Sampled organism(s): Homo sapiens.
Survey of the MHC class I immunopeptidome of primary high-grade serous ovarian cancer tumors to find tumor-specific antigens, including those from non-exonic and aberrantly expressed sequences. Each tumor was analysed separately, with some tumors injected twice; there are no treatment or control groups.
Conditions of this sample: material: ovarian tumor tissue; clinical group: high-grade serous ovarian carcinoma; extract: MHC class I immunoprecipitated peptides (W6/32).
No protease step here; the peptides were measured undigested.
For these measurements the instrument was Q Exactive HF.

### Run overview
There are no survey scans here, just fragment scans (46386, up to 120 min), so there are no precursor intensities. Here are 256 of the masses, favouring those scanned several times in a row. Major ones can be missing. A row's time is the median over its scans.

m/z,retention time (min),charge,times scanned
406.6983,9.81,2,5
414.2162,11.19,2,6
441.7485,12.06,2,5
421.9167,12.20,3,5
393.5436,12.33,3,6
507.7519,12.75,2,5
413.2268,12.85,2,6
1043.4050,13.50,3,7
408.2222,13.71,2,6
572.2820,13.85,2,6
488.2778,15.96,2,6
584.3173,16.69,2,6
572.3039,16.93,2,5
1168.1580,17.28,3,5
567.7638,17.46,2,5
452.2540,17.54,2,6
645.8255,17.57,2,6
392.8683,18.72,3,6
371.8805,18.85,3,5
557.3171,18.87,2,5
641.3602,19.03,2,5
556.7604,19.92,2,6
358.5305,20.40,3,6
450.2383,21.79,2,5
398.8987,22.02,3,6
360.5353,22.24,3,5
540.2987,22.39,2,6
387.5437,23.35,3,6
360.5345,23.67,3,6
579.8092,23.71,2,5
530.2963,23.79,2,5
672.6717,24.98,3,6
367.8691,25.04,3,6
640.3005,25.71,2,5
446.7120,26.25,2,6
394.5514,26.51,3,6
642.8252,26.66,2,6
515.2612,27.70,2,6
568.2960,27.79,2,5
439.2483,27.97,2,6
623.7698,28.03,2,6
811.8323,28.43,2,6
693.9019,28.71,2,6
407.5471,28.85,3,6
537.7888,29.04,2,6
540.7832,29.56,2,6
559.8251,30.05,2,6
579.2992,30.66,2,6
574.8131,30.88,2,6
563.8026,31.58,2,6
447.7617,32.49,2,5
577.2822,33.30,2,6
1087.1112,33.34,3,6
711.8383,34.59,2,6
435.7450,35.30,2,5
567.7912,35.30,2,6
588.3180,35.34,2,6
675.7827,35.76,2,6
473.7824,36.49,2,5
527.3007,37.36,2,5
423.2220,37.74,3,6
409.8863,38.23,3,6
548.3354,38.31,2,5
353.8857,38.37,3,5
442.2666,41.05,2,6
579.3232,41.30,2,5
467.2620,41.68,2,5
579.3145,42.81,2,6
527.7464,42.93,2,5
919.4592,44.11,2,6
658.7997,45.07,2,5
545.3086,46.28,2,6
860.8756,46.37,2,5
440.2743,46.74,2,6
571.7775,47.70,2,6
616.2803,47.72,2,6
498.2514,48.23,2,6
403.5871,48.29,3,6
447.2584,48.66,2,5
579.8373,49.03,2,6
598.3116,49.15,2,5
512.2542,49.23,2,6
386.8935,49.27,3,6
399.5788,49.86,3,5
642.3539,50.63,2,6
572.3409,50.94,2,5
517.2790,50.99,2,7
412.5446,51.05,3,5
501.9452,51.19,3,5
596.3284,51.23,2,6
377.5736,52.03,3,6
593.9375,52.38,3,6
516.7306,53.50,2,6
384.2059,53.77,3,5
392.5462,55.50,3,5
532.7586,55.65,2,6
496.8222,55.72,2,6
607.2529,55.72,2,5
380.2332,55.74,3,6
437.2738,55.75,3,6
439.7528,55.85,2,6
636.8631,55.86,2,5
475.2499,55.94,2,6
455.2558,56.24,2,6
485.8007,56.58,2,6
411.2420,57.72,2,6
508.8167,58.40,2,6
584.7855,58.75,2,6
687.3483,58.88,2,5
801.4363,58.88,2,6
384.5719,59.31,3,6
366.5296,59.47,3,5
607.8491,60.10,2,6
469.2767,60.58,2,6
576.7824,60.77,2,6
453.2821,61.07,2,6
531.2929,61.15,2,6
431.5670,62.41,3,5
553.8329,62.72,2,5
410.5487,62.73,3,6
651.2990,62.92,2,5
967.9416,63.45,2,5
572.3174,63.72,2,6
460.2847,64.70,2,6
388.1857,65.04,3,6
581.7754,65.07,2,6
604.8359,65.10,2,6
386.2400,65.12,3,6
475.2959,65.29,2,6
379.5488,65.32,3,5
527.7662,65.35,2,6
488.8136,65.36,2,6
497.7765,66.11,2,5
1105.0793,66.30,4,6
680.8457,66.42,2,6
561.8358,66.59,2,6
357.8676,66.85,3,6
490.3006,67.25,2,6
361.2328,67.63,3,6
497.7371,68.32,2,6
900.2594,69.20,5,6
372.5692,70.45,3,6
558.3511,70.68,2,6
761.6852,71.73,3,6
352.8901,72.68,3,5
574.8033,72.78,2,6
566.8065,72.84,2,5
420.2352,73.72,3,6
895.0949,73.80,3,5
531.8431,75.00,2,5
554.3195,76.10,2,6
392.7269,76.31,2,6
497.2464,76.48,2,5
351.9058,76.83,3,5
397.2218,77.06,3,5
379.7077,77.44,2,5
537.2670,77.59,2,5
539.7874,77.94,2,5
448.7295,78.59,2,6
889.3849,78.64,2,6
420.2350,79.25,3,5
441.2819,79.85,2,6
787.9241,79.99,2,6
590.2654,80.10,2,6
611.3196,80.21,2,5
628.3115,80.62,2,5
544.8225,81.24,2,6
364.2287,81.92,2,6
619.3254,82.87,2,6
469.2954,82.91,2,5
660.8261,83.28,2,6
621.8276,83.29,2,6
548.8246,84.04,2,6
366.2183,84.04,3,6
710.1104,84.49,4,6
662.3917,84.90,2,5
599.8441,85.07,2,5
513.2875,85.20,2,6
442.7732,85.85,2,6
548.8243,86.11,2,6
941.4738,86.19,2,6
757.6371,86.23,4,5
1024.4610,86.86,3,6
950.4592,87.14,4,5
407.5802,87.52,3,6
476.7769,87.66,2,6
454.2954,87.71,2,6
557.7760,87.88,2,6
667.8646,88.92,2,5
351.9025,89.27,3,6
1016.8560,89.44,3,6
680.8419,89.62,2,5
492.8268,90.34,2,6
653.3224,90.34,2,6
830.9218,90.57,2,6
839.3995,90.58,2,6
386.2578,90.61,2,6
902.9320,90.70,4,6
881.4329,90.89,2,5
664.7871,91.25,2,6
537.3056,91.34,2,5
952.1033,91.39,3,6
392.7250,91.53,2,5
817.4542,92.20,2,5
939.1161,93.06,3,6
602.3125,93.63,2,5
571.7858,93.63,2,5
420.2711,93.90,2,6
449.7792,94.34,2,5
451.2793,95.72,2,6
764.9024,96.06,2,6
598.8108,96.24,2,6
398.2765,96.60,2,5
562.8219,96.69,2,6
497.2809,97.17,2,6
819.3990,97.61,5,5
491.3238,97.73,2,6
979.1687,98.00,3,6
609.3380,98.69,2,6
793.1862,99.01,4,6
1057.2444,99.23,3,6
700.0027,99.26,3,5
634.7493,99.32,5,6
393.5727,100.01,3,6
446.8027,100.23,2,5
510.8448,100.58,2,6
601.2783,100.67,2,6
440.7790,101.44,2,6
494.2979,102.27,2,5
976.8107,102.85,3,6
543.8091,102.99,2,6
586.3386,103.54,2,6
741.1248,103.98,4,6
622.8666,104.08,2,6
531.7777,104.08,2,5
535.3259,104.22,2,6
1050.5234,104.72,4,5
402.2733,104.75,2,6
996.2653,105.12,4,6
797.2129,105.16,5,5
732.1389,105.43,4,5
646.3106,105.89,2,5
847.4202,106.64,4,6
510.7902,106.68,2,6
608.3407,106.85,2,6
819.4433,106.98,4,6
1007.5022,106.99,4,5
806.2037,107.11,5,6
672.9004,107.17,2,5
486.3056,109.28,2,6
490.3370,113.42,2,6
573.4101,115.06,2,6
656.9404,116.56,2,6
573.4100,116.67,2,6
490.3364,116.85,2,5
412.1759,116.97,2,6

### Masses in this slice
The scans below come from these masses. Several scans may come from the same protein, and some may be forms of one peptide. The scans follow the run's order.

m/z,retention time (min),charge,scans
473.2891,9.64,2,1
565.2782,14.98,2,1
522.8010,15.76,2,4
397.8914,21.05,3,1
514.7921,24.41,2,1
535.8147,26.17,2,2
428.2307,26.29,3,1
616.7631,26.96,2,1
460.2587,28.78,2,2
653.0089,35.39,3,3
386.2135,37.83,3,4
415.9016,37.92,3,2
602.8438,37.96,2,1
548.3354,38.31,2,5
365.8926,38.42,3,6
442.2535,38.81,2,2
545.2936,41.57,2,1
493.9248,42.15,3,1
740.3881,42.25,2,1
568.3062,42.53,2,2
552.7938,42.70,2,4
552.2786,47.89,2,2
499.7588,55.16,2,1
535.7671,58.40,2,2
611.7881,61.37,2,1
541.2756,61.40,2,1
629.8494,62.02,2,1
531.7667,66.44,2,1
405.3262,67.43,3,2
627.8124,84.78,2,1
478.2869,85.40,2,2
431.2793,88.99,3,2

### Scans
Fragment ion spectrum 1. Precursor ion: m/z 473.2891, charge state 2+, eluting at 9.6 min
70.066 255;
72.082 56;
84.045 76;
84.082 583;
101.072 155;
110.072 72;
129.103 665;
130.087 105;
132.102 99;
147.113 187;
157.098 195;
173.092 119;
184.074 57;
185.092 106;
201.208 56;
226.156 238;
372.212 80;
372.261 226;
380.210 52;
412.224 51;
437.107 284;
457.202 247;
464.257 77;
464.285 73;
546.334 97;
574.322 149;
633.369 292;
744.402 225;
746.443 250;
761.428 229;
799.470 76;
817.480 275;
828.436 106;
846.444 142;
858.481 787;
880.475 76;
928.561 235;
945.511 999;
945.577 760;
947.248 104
ID: KASSSLPKK (prob. 99%)
Ions assigned: 147.113 = y1, 372.261 = y3, 746.443 = y7, 817.480 = y8, 574.322 = b6, 799.470 = b8, 129.103 = y1-H2O, 130.087 = y1-NH3, 464.285 = prec-H2O²⁺, 945.577 = prec, 70.066 = immonium P, 84.082 = immonium K-NH3
Probable co-eluting peptide: SPQSGRKSV, 2+, precursor 473.26. Ions: 185.092 = b2, 546.334 = y5, 633.369 = y6, 761.428 = y7, 828.436 = b8, 858.481 = y8

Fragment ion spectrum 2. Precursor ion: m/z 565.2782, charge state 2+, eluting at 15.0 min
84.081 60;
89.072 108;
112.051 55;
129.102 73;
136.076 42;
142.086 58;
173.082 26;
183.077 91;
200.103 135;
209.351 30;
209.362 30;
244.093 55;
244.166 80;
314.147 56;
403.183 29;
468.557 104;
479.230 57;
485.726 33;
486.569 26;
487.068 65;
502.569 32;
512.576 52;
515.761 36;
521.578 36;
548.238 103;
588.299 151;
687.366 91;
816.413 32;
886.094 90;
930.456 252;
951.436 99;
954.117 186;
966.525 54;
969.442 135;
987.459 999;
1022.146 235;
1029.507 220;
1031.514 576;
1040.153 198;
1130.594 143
ID: AQNEVTENPK (prob. 99%)
Ions assigned: 244.166 = y2, 588.299 = y5, 687.366 = y6, 816.413 = y7, 930.456 = y8, 200.103 = b2, 314.147 = b3, 129.102 = y1-H2O, 183.077 = b2-NH3, 84.081 = immonium K-NH3

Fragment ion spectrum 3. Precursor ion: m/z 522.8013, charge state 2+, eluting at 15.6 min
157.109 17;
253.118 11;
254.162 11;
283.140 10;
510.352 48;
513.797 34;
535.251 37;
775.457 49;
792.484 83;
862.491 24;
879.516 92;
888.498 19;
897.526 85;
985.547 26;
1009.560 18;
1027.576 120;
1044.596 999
ID: RPKKPGQSF (prob. 99%)
Ions assigned: 253.118 = y2, 535.251 = y5, 888.498 = y8, 254.162 = b2, 510.352 = b4, 792.484 = b7, 879.516 = b8, 775.457 = b7-NH3, 862.491 = b8-NH3, 513.797 = prec-H2O²⁺, 1044.596 = prec, 283.140 = int PGQ

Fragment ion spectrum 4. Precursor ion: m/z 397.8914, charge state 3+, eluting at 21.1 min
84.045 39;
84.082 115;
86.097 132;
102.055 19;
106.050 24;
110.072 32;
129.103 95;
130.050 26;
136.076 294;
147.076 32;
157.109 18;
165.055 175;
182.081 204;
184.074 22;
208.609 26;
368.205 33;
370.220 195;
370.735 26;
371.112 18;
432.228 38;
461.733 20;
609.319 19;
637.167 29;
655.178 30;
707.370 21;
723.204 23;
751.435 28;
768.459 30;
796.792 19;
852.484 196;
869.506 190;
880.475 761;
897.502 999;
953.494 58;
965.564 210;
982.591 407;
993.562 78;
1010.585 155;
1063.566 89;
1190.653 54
ID: KQRQRAEIY (prob. 99%)
Ions assigned: 182.081 = y1, 1063.566 = y8, 768.459 = b6, 897.502 = b7, 1010.585 = b8, 751.435 = b6-NH3, 880.475 = b7-NH3, 993.562 = b8-NH3, 869.506 = a7, 982.591 = a8, 84.045 = immonium E-H2O, 84.082 = immonium K-NH3, 86.097 = immonium L/I, 102.055 = immonium E, 136.076 = immonium Y

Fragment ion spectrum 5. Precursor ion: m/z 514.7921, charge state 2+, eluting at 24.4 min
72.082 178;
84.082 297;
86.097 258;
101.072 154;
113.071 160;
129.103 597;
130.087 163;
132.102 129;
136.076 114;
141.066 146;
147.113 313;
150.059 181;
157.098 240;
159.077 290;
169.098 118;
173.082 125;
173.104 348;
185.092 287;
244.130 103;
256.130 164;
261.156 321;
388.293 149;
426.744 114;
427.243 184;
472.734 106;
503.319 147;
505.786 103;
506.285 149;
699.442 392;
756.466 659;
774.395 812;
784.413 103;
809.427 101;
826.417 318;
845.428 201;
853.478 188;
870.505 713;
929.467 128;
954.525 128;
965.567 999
ID: GTNGPVDLKK (prob. 99%)
Ions assigned: 147.113 = y1, 388.293 = y3, 503.319 = y4, 699.442 = y6, 756.466 = y7, 870.505 = y8, 159.077 = b2, 129.103 = y1-H2O, 130.087 = y1-NH3, 853.478 = y8-NH3, 427.243 = y8-NH3²⁺, 954.525 = y9-NH3, 141.066 = b2-H2O, 505.786 = prec-H2O²⁺, 72.082 = immonium V, 84.082 = immonium K-NH3, 86.097 = immonium L/I

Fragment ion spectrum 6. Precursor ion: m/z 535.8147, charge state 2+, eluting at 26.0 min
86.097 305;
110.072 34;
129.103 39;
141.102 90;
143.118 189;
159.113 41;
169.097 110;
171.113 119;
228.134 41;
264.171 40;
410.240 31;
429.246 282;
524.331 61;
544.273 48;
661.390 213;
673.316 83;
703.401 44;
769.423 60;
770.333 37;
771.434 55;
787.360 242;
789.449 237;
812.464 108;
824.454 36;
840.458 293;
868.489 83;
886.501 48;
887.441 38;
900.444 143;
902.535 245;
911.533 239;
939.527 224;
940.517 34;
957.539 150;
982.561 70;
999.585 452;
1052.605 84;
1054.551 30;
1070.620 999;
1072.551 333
ID: APLQHRHVL (prob. 99%)
Ions assigned: 524.331 = y4, 661.390 = y5, 789.449 = y6, 902.535 = y7, 999.585 = y8, 169.097 = b2, 410.240 = b4, 703.401 = b6, 840.458 = b7, 939.527 = b8, 982.561 = y8-NH3, 264.171 = b3-H2O, 141.102 = a2, 812.464 = a7, 911.533 = a8, 1070.620 = prec, 769.423 = int PLQHRH, 86.097 = immonium L/I, 110.072 = immonium H

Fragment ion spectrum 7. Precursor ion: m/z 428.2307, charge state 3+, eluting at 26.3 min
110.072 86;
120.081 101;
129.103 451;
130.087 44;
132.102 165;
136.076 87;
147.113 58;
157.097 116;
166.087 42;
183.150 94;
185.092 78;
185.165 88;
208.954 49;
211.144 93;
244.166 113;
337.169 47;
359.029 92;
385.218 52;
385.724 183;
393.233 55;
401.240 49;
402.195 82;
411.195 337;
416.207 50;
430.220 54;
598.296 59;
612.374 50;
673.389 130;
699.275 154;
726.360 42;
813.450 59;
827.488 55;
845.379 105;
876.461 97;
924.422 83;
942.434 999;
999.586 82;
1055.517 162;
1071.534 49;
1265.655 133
ID: KVLPGDHEYPK (prob. 99%)
Ions assigned: 147.113 = y1, 244.166 = y2, 337.169 = y5²⁺, 845.379 = y7, 942.434 = y8, 1055.517 = y9, 876.461 = b8, 129.103 = y1-H2O, 130.087 = y1-NH3, 924.422 = y8-H2O, 211.144 = b2-NH3, 430.220 = b8-NH3²⁺, 699.275 = int PGDHEY, 110.072 = immonium H, 136.076 = immonium Y

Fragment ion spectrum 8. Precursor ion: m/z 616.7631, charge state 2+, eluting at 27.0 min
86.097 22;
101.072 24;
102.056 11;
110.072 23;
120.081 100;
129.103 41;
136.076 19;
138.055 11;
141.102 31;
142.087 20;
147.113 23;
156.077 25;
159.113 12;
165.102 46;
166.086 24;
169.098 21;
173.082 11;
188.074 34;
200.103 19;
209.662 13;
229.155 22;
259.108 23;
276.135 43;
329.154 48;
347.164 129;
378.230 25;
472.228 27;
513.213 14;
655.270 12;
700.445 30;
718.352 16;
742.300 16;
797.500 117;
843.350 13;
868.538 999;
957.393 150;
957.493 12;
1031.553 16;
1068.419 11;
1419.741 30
ID: FQNTSDSDRY (prob. 90%)
Ions assigned: 655.270 = y5, 742.300 = y6, 843.350 = y7, 957.393 = y8, 276.135 = b2, 1068.419 = y9-NH3, 259.108 = b2-NH3, 101.072 = immonium Q, 120.081 = immonium F, 136.076 = immonium Y

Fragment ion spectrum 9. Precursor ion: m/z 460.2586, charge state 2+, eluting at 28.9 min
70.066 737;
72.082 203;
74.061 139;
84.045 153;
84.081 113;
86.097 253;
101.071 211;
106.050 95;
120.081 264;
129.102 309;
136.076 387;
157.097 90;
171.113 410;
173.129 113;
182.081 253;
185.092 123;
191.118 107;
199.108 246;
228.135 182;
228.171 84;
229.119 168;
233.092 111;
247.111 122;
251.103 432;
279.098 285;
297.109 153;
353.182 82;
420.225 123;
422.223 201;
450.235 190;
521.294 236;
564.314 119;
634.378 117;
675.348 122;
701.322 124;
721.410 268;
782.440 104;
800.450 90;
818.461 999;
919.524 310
ID: TPSLVKSTS (prob. 99%)
Ions assigned: 106.050 = y1, 422.223 = y4, 521.294 = y5, 634.378 = y6, 721.410 = y7, 818.461 = y8, 199.108 = b2, 800.450 = y8-H2O, 74.061 = a1, 171.113 = a2, 157.097 = int PS-CO, 185.092 = int PS, 228.171 = int VK, 70.066 = immonium P, 72.082 = immonium V, 84.081 = immonium K-NH3, 86.097 = immonium L/I

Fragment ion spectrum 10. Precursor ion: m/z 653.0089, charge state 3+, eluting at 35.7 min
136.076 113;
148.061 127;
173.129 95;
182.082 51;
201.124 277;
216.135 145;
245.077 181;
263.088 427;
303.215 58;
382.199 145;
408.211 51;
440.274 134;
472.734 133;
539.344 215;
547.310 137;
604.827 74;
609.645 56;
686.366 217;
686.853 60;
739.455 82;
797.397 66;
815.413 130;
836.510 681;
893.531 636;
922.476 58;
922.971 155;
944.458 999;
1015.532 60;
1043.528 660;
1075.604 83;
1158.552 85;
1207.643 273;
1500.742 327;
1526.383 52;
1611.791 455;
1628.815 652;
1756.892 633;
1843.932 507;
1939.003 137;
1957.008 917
ID: ISKQEYDEAGPSIVHRK (prob. 99%)
Ions assigned: 303.215 = y2, 440.274 = y3, 539.344 = y4, 739.455 = y6, 836.510 = y7, 893.531 = y8, 547.310 = y10²⁺, 604.827 = y11²⁺, 686.366 = y12²⁺, 1500.742 = y13, 1628.815 = y14, 1756.892 = y15, 1843.932 = y16, 922.476 = y16²⁺, 201.124 = b2, 1075.604 = y10-H2O, 1611.791 = y14-NH3, 173.129 = a2, 1957.008 = prec, 216.135 = int SK, 245.077 = int DE, 136.076 = immonium Y

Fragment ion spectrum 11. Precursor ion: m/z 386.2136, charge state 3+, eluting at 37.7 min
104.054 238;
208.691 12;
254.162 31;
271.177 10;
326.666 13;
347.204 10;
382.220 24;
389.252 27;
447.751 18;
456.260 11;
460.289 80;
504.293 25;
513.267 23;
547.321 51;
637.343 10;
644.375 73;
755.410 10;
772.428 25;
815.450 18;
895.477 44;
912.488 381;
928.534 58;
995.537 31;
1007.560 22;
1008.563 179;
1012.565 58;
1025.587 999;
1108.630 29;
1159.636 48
ID: MPRQPSATRL (prob. 99%)
Ions assigned: 389.252 = y3, 460.289 = y4, 547.321 = y5, 644.375 = y6, 772.428 = y7, 928.534 = y8, 1025.587 = y9, 513.267 = b4, 271.177 = y2-NH3, 755.410 = y7-NH3, 456.260 = y8-NH3²⁺, 1008.563 = y9-NH3, 504.293 = y9-H2O²⁺, 254.162 = int PR, 382.220 = int PRQ, 637.343 = int PRQPSA, 104.054 = immonium M

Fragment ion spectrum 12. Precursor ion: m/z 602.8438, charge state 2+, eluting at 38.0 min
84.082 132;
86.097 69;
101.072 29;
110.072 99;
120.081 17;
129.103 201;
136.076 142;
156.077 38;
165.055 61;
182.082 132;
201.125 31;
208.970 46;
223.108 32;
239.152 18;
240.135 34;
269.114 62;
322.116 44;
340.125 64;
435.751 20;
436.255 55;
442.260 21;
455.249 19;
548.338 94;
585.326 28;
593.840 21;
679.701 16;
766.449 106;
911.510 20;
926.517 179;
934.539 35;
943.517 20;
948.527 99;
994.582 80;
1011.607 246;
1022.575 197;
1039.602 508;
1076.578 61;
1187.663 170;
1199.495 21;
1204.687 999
ID: KQKREQQLF (prob. 99%)
Ions assigned: 948.527 = y7, 1076.578 = y8, 926.517 = b7, 1039.602 = b8, 239.152 = b2-H2O, 240.135 = b2-NH3, 455.249 = b7-NH3²⁺, 1022.575 = b8-NH3, 1011.607 = a8, 593.840 = prec-H2O²⁺, 1204.687 = prec, 84.082 = immonium K-NH3, 86.097 = immonium L/I, 101.072 = immonium Q, 120.081 = immonium F

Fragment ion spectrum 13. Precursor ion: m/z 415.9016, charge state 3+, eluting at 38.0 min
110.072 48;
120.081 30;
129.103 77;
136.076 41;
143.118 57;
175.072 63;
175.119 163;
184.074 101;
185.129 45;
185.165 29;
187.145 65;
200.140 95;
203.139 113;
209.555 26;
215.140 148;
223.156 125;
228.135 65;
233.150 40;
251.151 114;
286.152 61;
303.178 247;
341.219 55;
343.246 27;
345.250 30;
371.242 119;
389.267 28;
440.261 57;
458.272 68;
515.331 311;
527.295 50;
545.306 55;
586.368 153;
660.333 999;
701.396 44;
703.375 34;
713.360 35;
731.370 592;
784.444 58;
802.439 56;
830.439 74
ID: RTISSDAVLQR (prob. 99%)
Ions assigned: 175.119 = y1, 303.178 = y2, 515.331 = y4, 586.368 = y5, 701.396 = y6, 371.242 = b3, 458.272 = b4, 545.306 = b5, 660.333 = b6, 731.370 = b7, 830.439 = b8, 286.152 = y2-NH3, 440.261 = b4-H2O, 527.295 = b5-H2O, 713.360 = b7-H2O, 343.246 = a3, 703.375 = a7, 802.439 = a8, 175.072 = int SS, 187.145 = int TI-CO, 215.140 = int TI, 341.219 = int VLQ

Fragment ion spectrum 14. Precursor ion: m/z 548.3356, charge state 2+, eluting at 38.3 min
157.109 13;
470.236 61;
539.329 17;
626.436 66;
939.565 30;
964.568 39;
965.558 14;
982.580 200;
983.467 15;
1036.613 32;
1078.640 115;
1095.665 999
ID: RPTDKPLRL (prob. 90%)
Ions assigned: 626.436 = y5, 939.565 = y8, 470.236 = b4, 964.568 = b8, 539.329 = prec-H2O²⁺, 1095.665 = prec

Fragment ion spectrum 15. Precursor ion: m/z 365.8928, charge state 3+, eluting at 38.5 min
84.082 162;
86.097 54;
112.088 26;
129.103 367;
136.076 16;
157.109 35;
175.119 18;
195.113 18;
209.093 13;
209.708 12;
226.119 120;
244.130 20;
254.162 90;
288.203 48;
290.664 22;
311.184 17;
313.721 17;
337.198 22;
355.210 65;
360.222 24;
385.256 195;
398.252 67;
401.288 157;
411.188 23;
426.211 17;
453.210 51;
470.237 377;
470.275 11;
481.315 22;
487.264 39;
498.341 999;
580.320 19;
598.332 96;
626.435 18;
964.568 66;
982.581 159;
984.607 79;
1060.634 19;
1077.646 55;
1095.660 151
Same neutral mass as scan 14, in a different charge state and at about the same time. The peaks in common include that scan's b4, b8 and y5.
ID: RPTDKPLRL (prob. 99%)
Ions assigned: 288.203 = y2, 401.288 = y3, 498.341 = y4, 626.435 = y5, 313.721 = y5²⁺, 254.162 = b2, 355.210 = b3, 470.237 = b4, 598.332 = b5, 964.568 = b8, 481.315 = y4-NH3, 337.198 = b3-H2O, 453.210 = b4-NH3, 580.320 = b5-H2O, 290.664 = b5-H2O²⁺, 360.222 = prec-NH3³⁺, 1095.660 = prec, 244.130 = int DK, 84.082 = immonium K-NH3, 86.097 = immonium L/I, 112.088 = immonium R-NH3

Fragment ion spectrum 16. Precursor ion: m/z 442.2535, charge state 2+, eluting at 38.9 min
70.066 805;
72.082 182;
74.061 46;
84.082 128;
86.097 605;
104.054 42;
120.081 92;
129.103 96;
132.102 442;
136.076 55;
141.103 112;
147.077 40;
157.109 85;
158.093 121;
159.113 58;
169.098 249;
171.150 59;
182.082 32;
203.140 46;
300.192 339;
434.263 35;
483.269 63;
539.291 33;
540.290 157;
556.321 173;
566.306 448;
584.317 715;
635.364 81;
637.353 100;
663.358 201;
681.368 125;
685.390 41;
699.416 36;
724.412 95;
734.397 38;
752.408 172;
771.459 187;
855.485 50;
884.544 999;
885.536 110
ID: RPGTATPAL (prob. 99%)
Ions assigned: 132.102 = y1, 203.140 = y2, 300.192 = y3, 483.269 = b5, 584.317 = b6, 681.368 = b7, 752.408 = b8, 566.306 = b6-H2O, 663.358 = b7-H2O, 734.397 = b8-H2O, 556.321 = a6, 724.412 = a8, 141.103 = int PA-CO, 169.098 = int PA, 70.066 = immonium P, 74.061 = immonium T, 86.097 = immonium L/I

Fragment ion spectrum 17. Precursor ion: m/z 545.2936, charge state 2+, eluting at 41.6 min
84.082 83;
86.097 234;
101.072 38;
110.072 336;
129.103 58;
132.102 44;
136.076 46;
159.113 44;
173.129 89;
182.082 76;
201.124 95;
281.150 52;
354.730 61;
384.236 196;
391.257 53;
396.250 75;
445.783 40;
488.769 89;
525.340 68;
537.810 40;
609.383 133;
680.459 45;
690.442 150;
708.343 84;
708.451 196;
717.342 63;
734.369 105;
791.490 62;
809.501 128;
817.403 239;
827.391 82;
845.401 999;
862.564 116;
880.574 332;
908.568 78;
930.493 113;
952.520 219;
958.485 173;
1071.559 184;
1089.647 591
ID: HPRDPNQIL (prob. 98%)
Ions assigned: 132.102 = y1, 952.520 = y8, 717.342 = b6, 845.401 = b7, 958.485 = b8, 827.391 = b7-H2O, 817.403 = a7, 930.493 = a8, 708.343 = int PRDPNQ, 86.097 = immonium L/I, 101.072 = immonium Q, 110.072 = immonium H
Probable co-eluting peptide: RVQPKVTVY, 2+, precursor 545.32. Ions: 182.082 = y1, 281.150 = y2, 384.236 = b3, 609.383 = b5, 708.451 = b6, 809.501 = b7, 908.568 = b8

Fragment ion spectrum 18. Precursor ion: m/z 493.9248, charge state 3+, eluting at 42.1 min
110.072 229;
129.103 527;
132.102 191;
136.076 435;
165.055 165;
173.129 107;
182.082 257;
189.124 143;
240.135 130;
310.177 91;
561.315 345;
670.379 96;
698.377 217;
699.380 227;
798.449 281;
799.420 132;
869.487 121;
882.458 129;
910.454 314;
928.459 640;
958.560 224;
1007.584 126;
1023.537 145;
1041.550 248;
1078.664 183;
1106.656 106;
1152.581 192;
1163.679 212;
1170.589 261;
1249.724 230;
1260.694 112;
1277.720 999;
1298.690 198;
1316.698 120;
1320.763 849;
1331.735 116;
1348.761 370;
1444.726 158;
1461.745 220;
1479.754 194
ID: RQIYHTELEKY (prob. 99%)
Ions assigned: 182.082 = y1, 310.177 = y2, 561.315 = b4, 698.377 = b5, 799.420 = b6, 928.459 = b7, 1041.550 = b8, 1170.589 = b9, 1298.690 = b10, 910.454 = b7-H2O, 1023.537 = b8-H2O, 1152.581 = b9-H2O, 670.379 = a5, 1479.754 = prec, 110.072 = immonium H, 136.076 = immonium Y

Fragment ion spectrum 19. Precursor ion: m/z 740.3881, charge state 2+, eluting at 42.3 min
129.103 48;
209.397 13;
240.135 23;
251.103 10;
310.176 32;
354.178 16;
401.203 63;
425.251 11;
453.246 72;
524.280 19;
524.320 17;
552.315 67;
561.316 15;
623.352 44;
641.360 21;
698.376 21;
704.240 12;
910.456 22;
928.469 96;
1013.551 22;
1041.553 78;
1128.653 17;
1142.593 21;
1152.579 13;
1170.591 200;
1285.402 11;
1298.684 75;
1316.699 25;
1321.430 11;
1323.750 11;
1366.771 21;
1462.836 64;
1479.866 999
The same neutral mass as scan 18, at another charge and at about the same time. Recurring here: that scan's b4, b5, b7, b8, b9, b10 and y2.
ID: RQIYHTELEKY (prob. 90%)
Ions assigned: 310.176 = y2, 561.316 = b4, 698.376 = b5, 928.469 = b7, 1041.553 = b8, 1170.591 = b9, 1298.684 = b10, 910.456 = b7-H2O, 1152.579 = b9-H2O, 1013.551 = a8, 1142.593 = a9

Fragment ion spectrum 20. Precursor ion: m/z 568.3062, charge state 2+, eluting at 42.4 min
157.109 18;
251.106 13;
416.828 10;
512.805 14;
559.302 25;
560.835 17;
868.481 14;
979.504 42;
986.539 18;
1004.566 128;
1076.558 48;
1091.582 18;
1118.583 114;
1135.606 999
ID: RPFQRTVTM (prob. 90%)
Ions assigned: 251.106 = y2, 979.504 = y8, 986.539 = b8, 868.481 = b7-NH3, 559.302 = prec-H2O²⁺, 1135.606 = prec

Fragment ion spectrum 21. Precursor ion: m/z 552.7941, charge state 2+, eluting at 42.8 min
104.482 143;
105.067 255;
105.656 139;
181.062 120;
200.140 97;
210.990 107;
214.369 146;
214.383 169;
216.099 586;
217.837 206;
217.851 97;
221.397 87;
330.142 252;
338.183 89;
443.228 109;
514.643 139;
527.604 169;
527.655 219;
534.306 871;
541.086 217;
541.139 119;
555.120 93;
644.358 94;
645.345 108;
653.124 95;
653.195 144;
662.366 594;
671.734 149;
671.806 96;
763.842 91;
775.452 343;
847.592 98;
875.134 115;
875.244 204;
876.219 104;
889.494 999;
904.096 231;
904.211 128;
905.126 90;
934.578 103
ID: SQNIQPVRY (prob. 99%)
Ions assigned: 338.183 = y2, 534.306 = y4, 662.366 = y5, 775.452 = y6, 889.494 = y7, 216.099 = b2, 330.142 = b3, 443.228 = b4, 645.345 = y5-NH3

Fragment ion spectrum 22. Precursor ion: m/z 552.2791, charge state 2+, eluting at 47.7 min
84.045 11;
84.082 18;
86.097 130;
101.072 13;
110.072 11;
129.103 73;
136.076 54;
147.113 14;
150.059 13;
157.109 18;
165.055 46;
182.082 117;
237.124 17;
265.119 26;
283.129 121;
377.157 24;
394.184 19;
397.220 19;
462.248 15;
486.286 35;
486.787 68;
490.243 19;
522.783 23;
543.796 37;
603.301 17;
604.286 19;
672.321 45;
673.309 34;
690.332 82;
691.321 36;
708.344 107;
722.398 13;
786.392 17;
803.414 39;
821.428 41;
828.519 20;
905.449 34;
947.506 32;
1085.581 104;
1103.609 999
ID: QQHINSLTY (prob. 99%)
Ions assigned: 182.082 = y1, 283.129 = y2, 394.184 = b3, 708.344 = b6, 821.428 = b7, 265.119 = y2-H2O, 377.157 = b3-NH3, 490.243 = b4-NH3, 603.301 = b5-H2O, 604.286 = b5-NH3, 690.332 = b6-H2O, 691.321 = b6-NH3, 803.414 = b7-H2O, 905.449 = b8-NH3, 101.072 = a1, 84.045 = immonium Q-NH3, 86.097 = immonium L/I, 110.072 = immonium H, 136.076 = immonium Y

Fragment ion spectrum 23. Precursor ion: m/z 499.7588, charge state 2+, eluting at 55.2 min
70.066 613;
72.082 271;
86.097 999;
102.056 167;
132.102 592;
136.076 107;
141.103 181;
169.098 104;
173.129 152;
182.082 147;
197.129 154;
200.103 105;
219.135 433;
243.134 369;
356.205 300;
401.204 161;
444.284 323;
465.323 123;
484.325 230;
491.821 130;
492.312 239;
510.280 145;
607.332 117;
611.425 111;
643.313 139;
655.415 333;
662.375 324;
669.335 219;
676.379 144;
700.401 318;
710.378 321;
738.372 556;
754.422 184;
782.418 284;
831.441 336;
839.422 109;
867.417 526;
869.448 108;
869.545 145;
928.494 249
ID: AQRPGPMEL (prob. 99%)
Ions assigned: 132.102 = y1, 643.313 = y6, 200.103 = b2, 356.205 = b3, 510.280 = b5, 607.332 = b6, 738.372 = b7, 867.417 = b8, 243.134 = y2-H2O, 710.378 = a7, 839.422 = a8, 70.066 = immonium P, 86.097 = immonium L/I, 102.056 = immonium E

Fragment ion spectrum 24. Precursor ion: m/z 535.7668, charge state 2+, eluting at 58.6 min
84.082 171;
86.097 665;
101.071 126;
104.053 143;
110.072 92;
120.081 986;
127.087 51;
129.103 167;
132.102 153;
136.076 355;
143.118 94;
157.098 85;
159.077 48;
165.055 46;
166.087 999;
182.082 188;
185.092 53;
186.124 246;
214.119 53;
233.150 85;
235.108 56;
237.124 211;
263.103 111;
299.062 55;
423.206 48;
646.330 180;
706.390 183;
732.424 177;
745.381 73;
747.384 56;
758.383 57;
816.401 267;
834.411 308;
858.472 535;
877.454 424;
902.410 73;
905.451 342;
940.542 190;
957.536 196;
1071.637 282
ID: FQRVDTSAF (prob. 99%)
Ions assigned: 166.087 = y1, 237.124 = y2, 646.330 = b5, 747.384 = b6, 834.411 = b7, 905.451 = b8, 816.401 = b7-H2O, 877.454 = a8, 101.071 = immonium Q, 120.081 = immonium F

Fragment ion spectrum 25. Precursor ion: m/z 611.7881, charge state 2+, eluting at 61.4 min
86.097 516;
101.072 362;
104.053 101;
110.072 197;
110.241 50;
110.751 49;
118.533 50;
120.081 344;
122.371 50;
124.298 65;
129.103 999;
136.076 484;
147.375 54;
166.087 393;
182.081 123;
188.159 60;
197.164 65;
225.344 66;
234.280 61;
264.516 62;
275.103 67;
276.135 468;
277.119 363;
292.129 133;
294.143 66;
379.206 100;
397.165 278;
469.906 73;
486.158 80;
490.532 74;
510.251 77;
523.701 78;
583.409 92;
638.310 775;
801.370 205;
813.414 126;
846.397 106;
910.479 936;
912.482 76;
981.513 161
ID: MQHLQYQQF (prob. 99%)
Ions assigned: 166.087 = y1, 294.143 = y2, 397.165 = b3, 510.251 = b4, 638.310 = b5, 801.370 = b6, 276.135 = y2-H2O, 277.119 = y2-NH3, 292.129 = int QY, 379.206 = int QHL, 86.097 = immonium L/I, 101.072 = immonium Q, 104.053 = immonium M, 110.072 = immonium H, 120.081 = immonium F, 136.076 = immonium Y

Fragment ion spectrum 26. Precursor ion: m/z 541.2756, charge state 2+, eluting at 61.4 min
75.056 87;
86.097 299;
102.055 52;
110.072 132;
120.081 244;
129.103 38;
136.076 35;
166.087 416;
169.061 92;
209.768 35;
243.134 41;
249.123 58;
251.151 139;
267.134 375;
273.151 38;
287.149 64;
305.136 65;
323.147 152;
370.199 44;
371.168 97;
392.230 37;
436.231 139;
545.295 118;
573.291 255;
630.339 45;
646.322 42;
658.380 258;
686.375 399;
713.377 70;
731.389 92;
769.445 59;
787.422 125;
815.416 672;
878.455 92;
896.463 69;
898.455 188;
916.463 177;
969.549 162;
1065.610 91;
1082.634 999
ID: GQHLHLETF (prob. 99%)
Ions assigned: 166.087 = y1, 267.134 = y2, 646.322 = y5, 896.463 = y7, 323.147 = b3, 436.231 = b4, 573.291 = b5, 287.149 = b5²⁺, 686.375 = b6, 815.416 = b7, 916.463 = b8, 249.123 = y2-H2O, 878.455 = y7-H2O, 169.061 = b2-NH3, 305.136 = b3-H2O, 898.455 = b8-H2O, 545.295 = a5, 658.380 = a6, 787.422 = a7, 243.134 = int LE, 251.151 = int HL, 86.097 = immonium L/I, 102.055 = immonium E, 110.072 = immonium H, 120.081 = immonium F

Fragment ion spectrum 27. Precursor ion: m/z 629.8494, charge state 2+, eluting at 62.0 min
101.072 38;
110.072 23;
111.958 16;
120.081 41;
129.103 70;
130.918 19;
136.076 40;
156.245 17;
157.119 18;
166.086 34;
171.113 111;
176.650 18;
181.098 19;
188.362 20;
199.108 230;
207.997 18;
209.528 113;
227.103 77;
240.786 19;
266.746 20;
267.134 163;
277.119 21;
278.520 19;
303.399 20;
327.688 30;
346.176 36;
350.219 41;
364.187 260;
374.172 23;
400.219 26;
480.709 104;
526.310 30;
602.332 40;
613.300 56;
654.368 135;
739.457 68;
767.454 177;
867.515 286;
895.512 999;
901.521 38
ID: RQIQQIQPTF (prob. 99%)
Ions assigned: 166.086 = y1, 267.134 = y2, 364.187 = y3, 526.310 = b4, 654.368 = b5, 327.688 = b5²⁺, 767.454 = b6, 895.512 = b7, 346.176 = y3-H2O, 739.457 = a6, 867.515 = a7, 171.113 = int PT-CO, 181.098 = int PT-H2O, 199.108 = int PT, 101.072 = immonium Q, 120.081 = immonium F

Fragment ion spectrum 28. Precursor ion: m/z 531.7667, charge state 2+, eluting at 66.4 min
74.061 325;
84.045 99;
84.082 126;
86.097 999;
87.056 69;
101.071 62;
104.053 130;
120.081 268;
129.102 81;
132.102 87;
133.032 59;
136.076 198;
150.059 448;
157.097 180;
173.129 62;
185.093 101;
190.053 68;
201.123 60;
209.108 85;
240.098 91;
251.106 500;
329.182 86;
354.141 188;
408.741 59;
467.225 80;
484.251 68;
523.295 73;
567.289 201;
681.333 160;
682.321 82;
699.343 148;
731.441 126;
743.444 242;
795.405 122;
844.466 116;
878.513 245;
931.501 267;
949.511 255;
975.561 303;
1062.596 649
ID: QQNLTNITM (prob. 99%)
Ions assigned: 150.059 = y1, 251.106 = y2, 484.251 = b4, 699.343 = b6, 240.098 = b2-NH3, 354.141 = b3-NH3, 467.225 = b4-NH3, 567.289 = b5-H2O, 681.333 = b6-H2O, 682.321 = b6-NH3, 795.405 = b7-NH3, 101.071 = a1, 329.182 = int NLT, 74.061 = immonium T, 84.045 = immonium Q-NH3, 86.097 = immonium L/I, 87.056 = immonium N, 104.053 = immonium M
Probable co-eluting peptide: SPFSRKLDL, 2+, precursor 531.80. Ions: 132.102 = y1, 185.093 = b2, 731.441 = y6, 878.513 = y7, 931.501 = b8, 975.561 = y8

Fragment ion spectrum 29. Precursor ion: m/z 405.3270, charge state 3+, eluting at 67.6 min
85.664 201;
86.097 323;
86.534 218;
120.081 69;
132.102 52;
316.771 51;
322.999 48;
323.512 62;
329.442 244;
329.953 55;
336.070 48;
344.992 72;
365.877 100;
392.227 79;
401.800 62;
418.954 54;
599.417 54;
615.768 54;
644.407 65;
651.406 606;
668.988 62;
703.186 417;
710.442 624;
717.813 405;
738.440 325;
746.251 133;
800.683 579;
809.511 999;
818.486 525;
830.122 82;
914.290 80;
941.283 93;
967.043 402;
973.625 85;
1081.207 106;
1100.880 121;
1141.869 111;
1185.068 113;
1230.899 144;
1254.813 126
ID: unassigned

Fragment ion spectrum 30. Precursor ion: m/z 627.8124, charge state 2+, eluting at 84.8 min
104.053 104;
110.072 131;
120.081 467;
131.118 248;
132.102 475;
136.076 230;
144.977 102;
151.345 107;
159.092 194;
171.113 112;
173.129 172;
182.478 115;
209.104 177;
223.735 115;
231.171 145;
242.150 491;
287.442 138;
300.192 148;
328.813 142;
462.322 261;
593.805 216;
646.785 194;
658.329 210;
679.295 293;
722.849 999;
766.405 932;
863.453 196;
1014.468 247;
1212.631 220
ID: no confident match

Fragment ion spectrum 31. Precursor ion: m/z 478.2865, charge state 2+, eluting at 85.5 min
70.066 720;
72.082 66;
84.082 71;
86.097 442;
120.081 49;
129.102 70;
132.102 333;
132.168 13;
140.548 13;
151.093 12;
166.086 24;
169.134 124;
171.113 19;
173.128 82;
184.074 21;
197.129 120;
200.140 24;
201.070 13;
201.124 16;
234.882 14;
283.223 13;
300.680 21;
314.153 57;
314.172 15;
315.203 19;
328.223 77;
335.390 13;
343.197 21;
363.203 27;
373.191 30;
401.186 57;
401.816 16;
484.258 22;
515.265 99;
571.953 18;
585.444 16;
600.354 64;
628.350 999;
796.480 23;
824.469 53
ID: KVSPCLPVL (prob. 95%)
Ions assigned: 132.102 = y1, 328.223 = y3, 315.203 = b3, 515.265 = b5, 628.350 = b6, 363.203 = b7²⁺, 824.469 = b8, 600.354 = a6, 796.480 = a8, 169.134 = int PV-CO, 197.129 = int PV, 201.070 = int PC, 314.153 = int PCL, 401.186 = int SPCL, 70.066 = immonium P, 72.082 = immonium V, 84.082 = immonium K-NH3, 86.097 = immonium L/I

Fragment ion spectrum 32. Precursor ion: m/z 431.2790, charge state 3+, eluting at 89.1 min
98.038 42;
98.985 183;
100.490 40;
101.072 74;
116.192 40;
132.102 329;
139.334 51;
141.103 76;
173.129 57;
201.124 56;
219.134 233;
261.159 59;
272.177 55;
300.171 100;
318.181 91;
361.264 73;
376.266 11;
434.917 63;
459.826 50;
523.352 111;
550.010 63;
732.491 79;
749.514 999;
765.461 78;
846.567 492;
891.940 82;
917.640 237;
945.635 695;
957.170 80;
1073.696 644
ID: RPRLLLPVQSL (prob. 99%)
Ions assigned: 132.102 = y1, 219.134 = y2, 523.352 = b4, 749.514 = b6, 846.567 = b7, 945.635 = b8, 1073.696 = b9, 201.124 = y2-H2O, 732.491 = b6-NH3, 917.640 = a8, 101.072 = immonium Q

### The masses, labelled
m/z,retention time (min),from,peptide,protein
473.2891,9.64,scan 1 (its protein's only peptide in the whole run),KASSSLPKK,C19orf53 (rests on one peptide)
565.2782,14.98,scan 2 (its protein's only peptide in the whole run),AQNEVTENPK,LRRFIP1 (rests on one peptide)
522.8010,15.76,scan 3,RPKKPGQSF,U2SURP
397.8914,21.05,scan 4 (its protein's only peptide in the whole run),KQRQRAEIY,SVBP (rests on one peptide)
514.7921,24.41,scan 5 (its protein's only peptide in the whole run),GTNGPVDLKK,CASP3 (rests on one peptide)
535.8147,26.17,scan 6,APLQHRHVL,MIDN
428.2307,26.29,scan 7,KVLPGDHEYPK,TRAPPC11
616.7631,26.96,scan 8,FQNTSDSDRY,NUP98
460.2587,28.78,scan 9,TPSLVKSTS,ATP5MC2
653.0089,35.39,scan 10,ISKQEYDEAGPSIVHRK,ACTC1 (or a close relative)
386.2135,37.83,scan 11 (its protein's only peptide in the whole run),MPRQPSATRL,MZT2A (or a close relative) (rests on one peptide)
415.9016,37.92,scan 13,RTISSDAVLQR,LLGL2
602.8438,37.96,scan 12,KQKREQQLF,KPNA6
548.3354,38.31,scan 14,RPTDKPLRL,EEF1A1 (or a close relative)
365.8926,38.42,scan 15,RPTDKPLRL,EEF1A1 (or a close relative)
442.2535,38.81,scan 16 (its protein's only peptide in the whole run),RPGTATPAL,CPXM2 (rests on one peptide)
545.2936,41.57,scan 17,HPRDPNQIL,LLGL2
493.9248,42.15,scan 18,RQIYHTELEKY,PBX1 (or a close relative)
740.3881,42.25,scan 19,RQIYHTELEKY,PBX1 (or a close relative)
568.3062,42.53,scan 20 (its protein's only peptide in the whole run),RPFQRTVTM,SDCBP2 (rests on one peptide)
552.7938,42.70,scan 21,SQNIQPVRY,KLF5
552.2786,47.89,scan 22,QQHINSLTY,NUP98
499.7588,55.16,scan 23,AQRPGPMEL,MRTFB (or a close relative)
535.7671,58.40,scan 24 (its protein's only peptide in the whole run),FQRVDTSAF,JMJD4 (rests on one peptide)
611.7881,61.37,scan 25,MQHLQYQQF,GIGYF2
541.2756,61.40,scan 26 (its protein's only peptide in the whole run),GQHLHLETF,PRAME (rests on one peptide)
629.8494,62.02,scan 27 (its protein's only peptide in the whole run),RQIQQIQPTF,CHD9 (rests on one peptide)
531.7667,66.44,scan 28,QQNLTNITM,EXOC4
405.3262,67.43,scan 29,unknown,-
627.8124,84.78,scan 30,unknown,-
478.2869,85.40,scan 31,KVSPCLPVL,KPNA6
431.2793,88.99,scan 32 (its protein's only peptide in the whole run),RPRLLLPVQSL,SFXN5 (rests on one peptide)

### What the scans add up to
- Scans 8 and 22: 2 peptides of Nuclear pore complex protein Nup98-Nup96 (NUP98, P52948). These scans cover residues 502-510 and 1453-1462 of its 1817 residues.
- Scans 12 and 31: 2 peptides of Importin subunit alpha-7 (KPNA6, O60684). These scans cover residues 40-48 and 249-257 of its 536 residues.
- Scans 13 and 17: 2 peptides of LLGL scribble cell polarity complex component 2 (LLGL2, Q6P1M3). These scans cover residues 167-177 and 197-205 of its 1020 residues.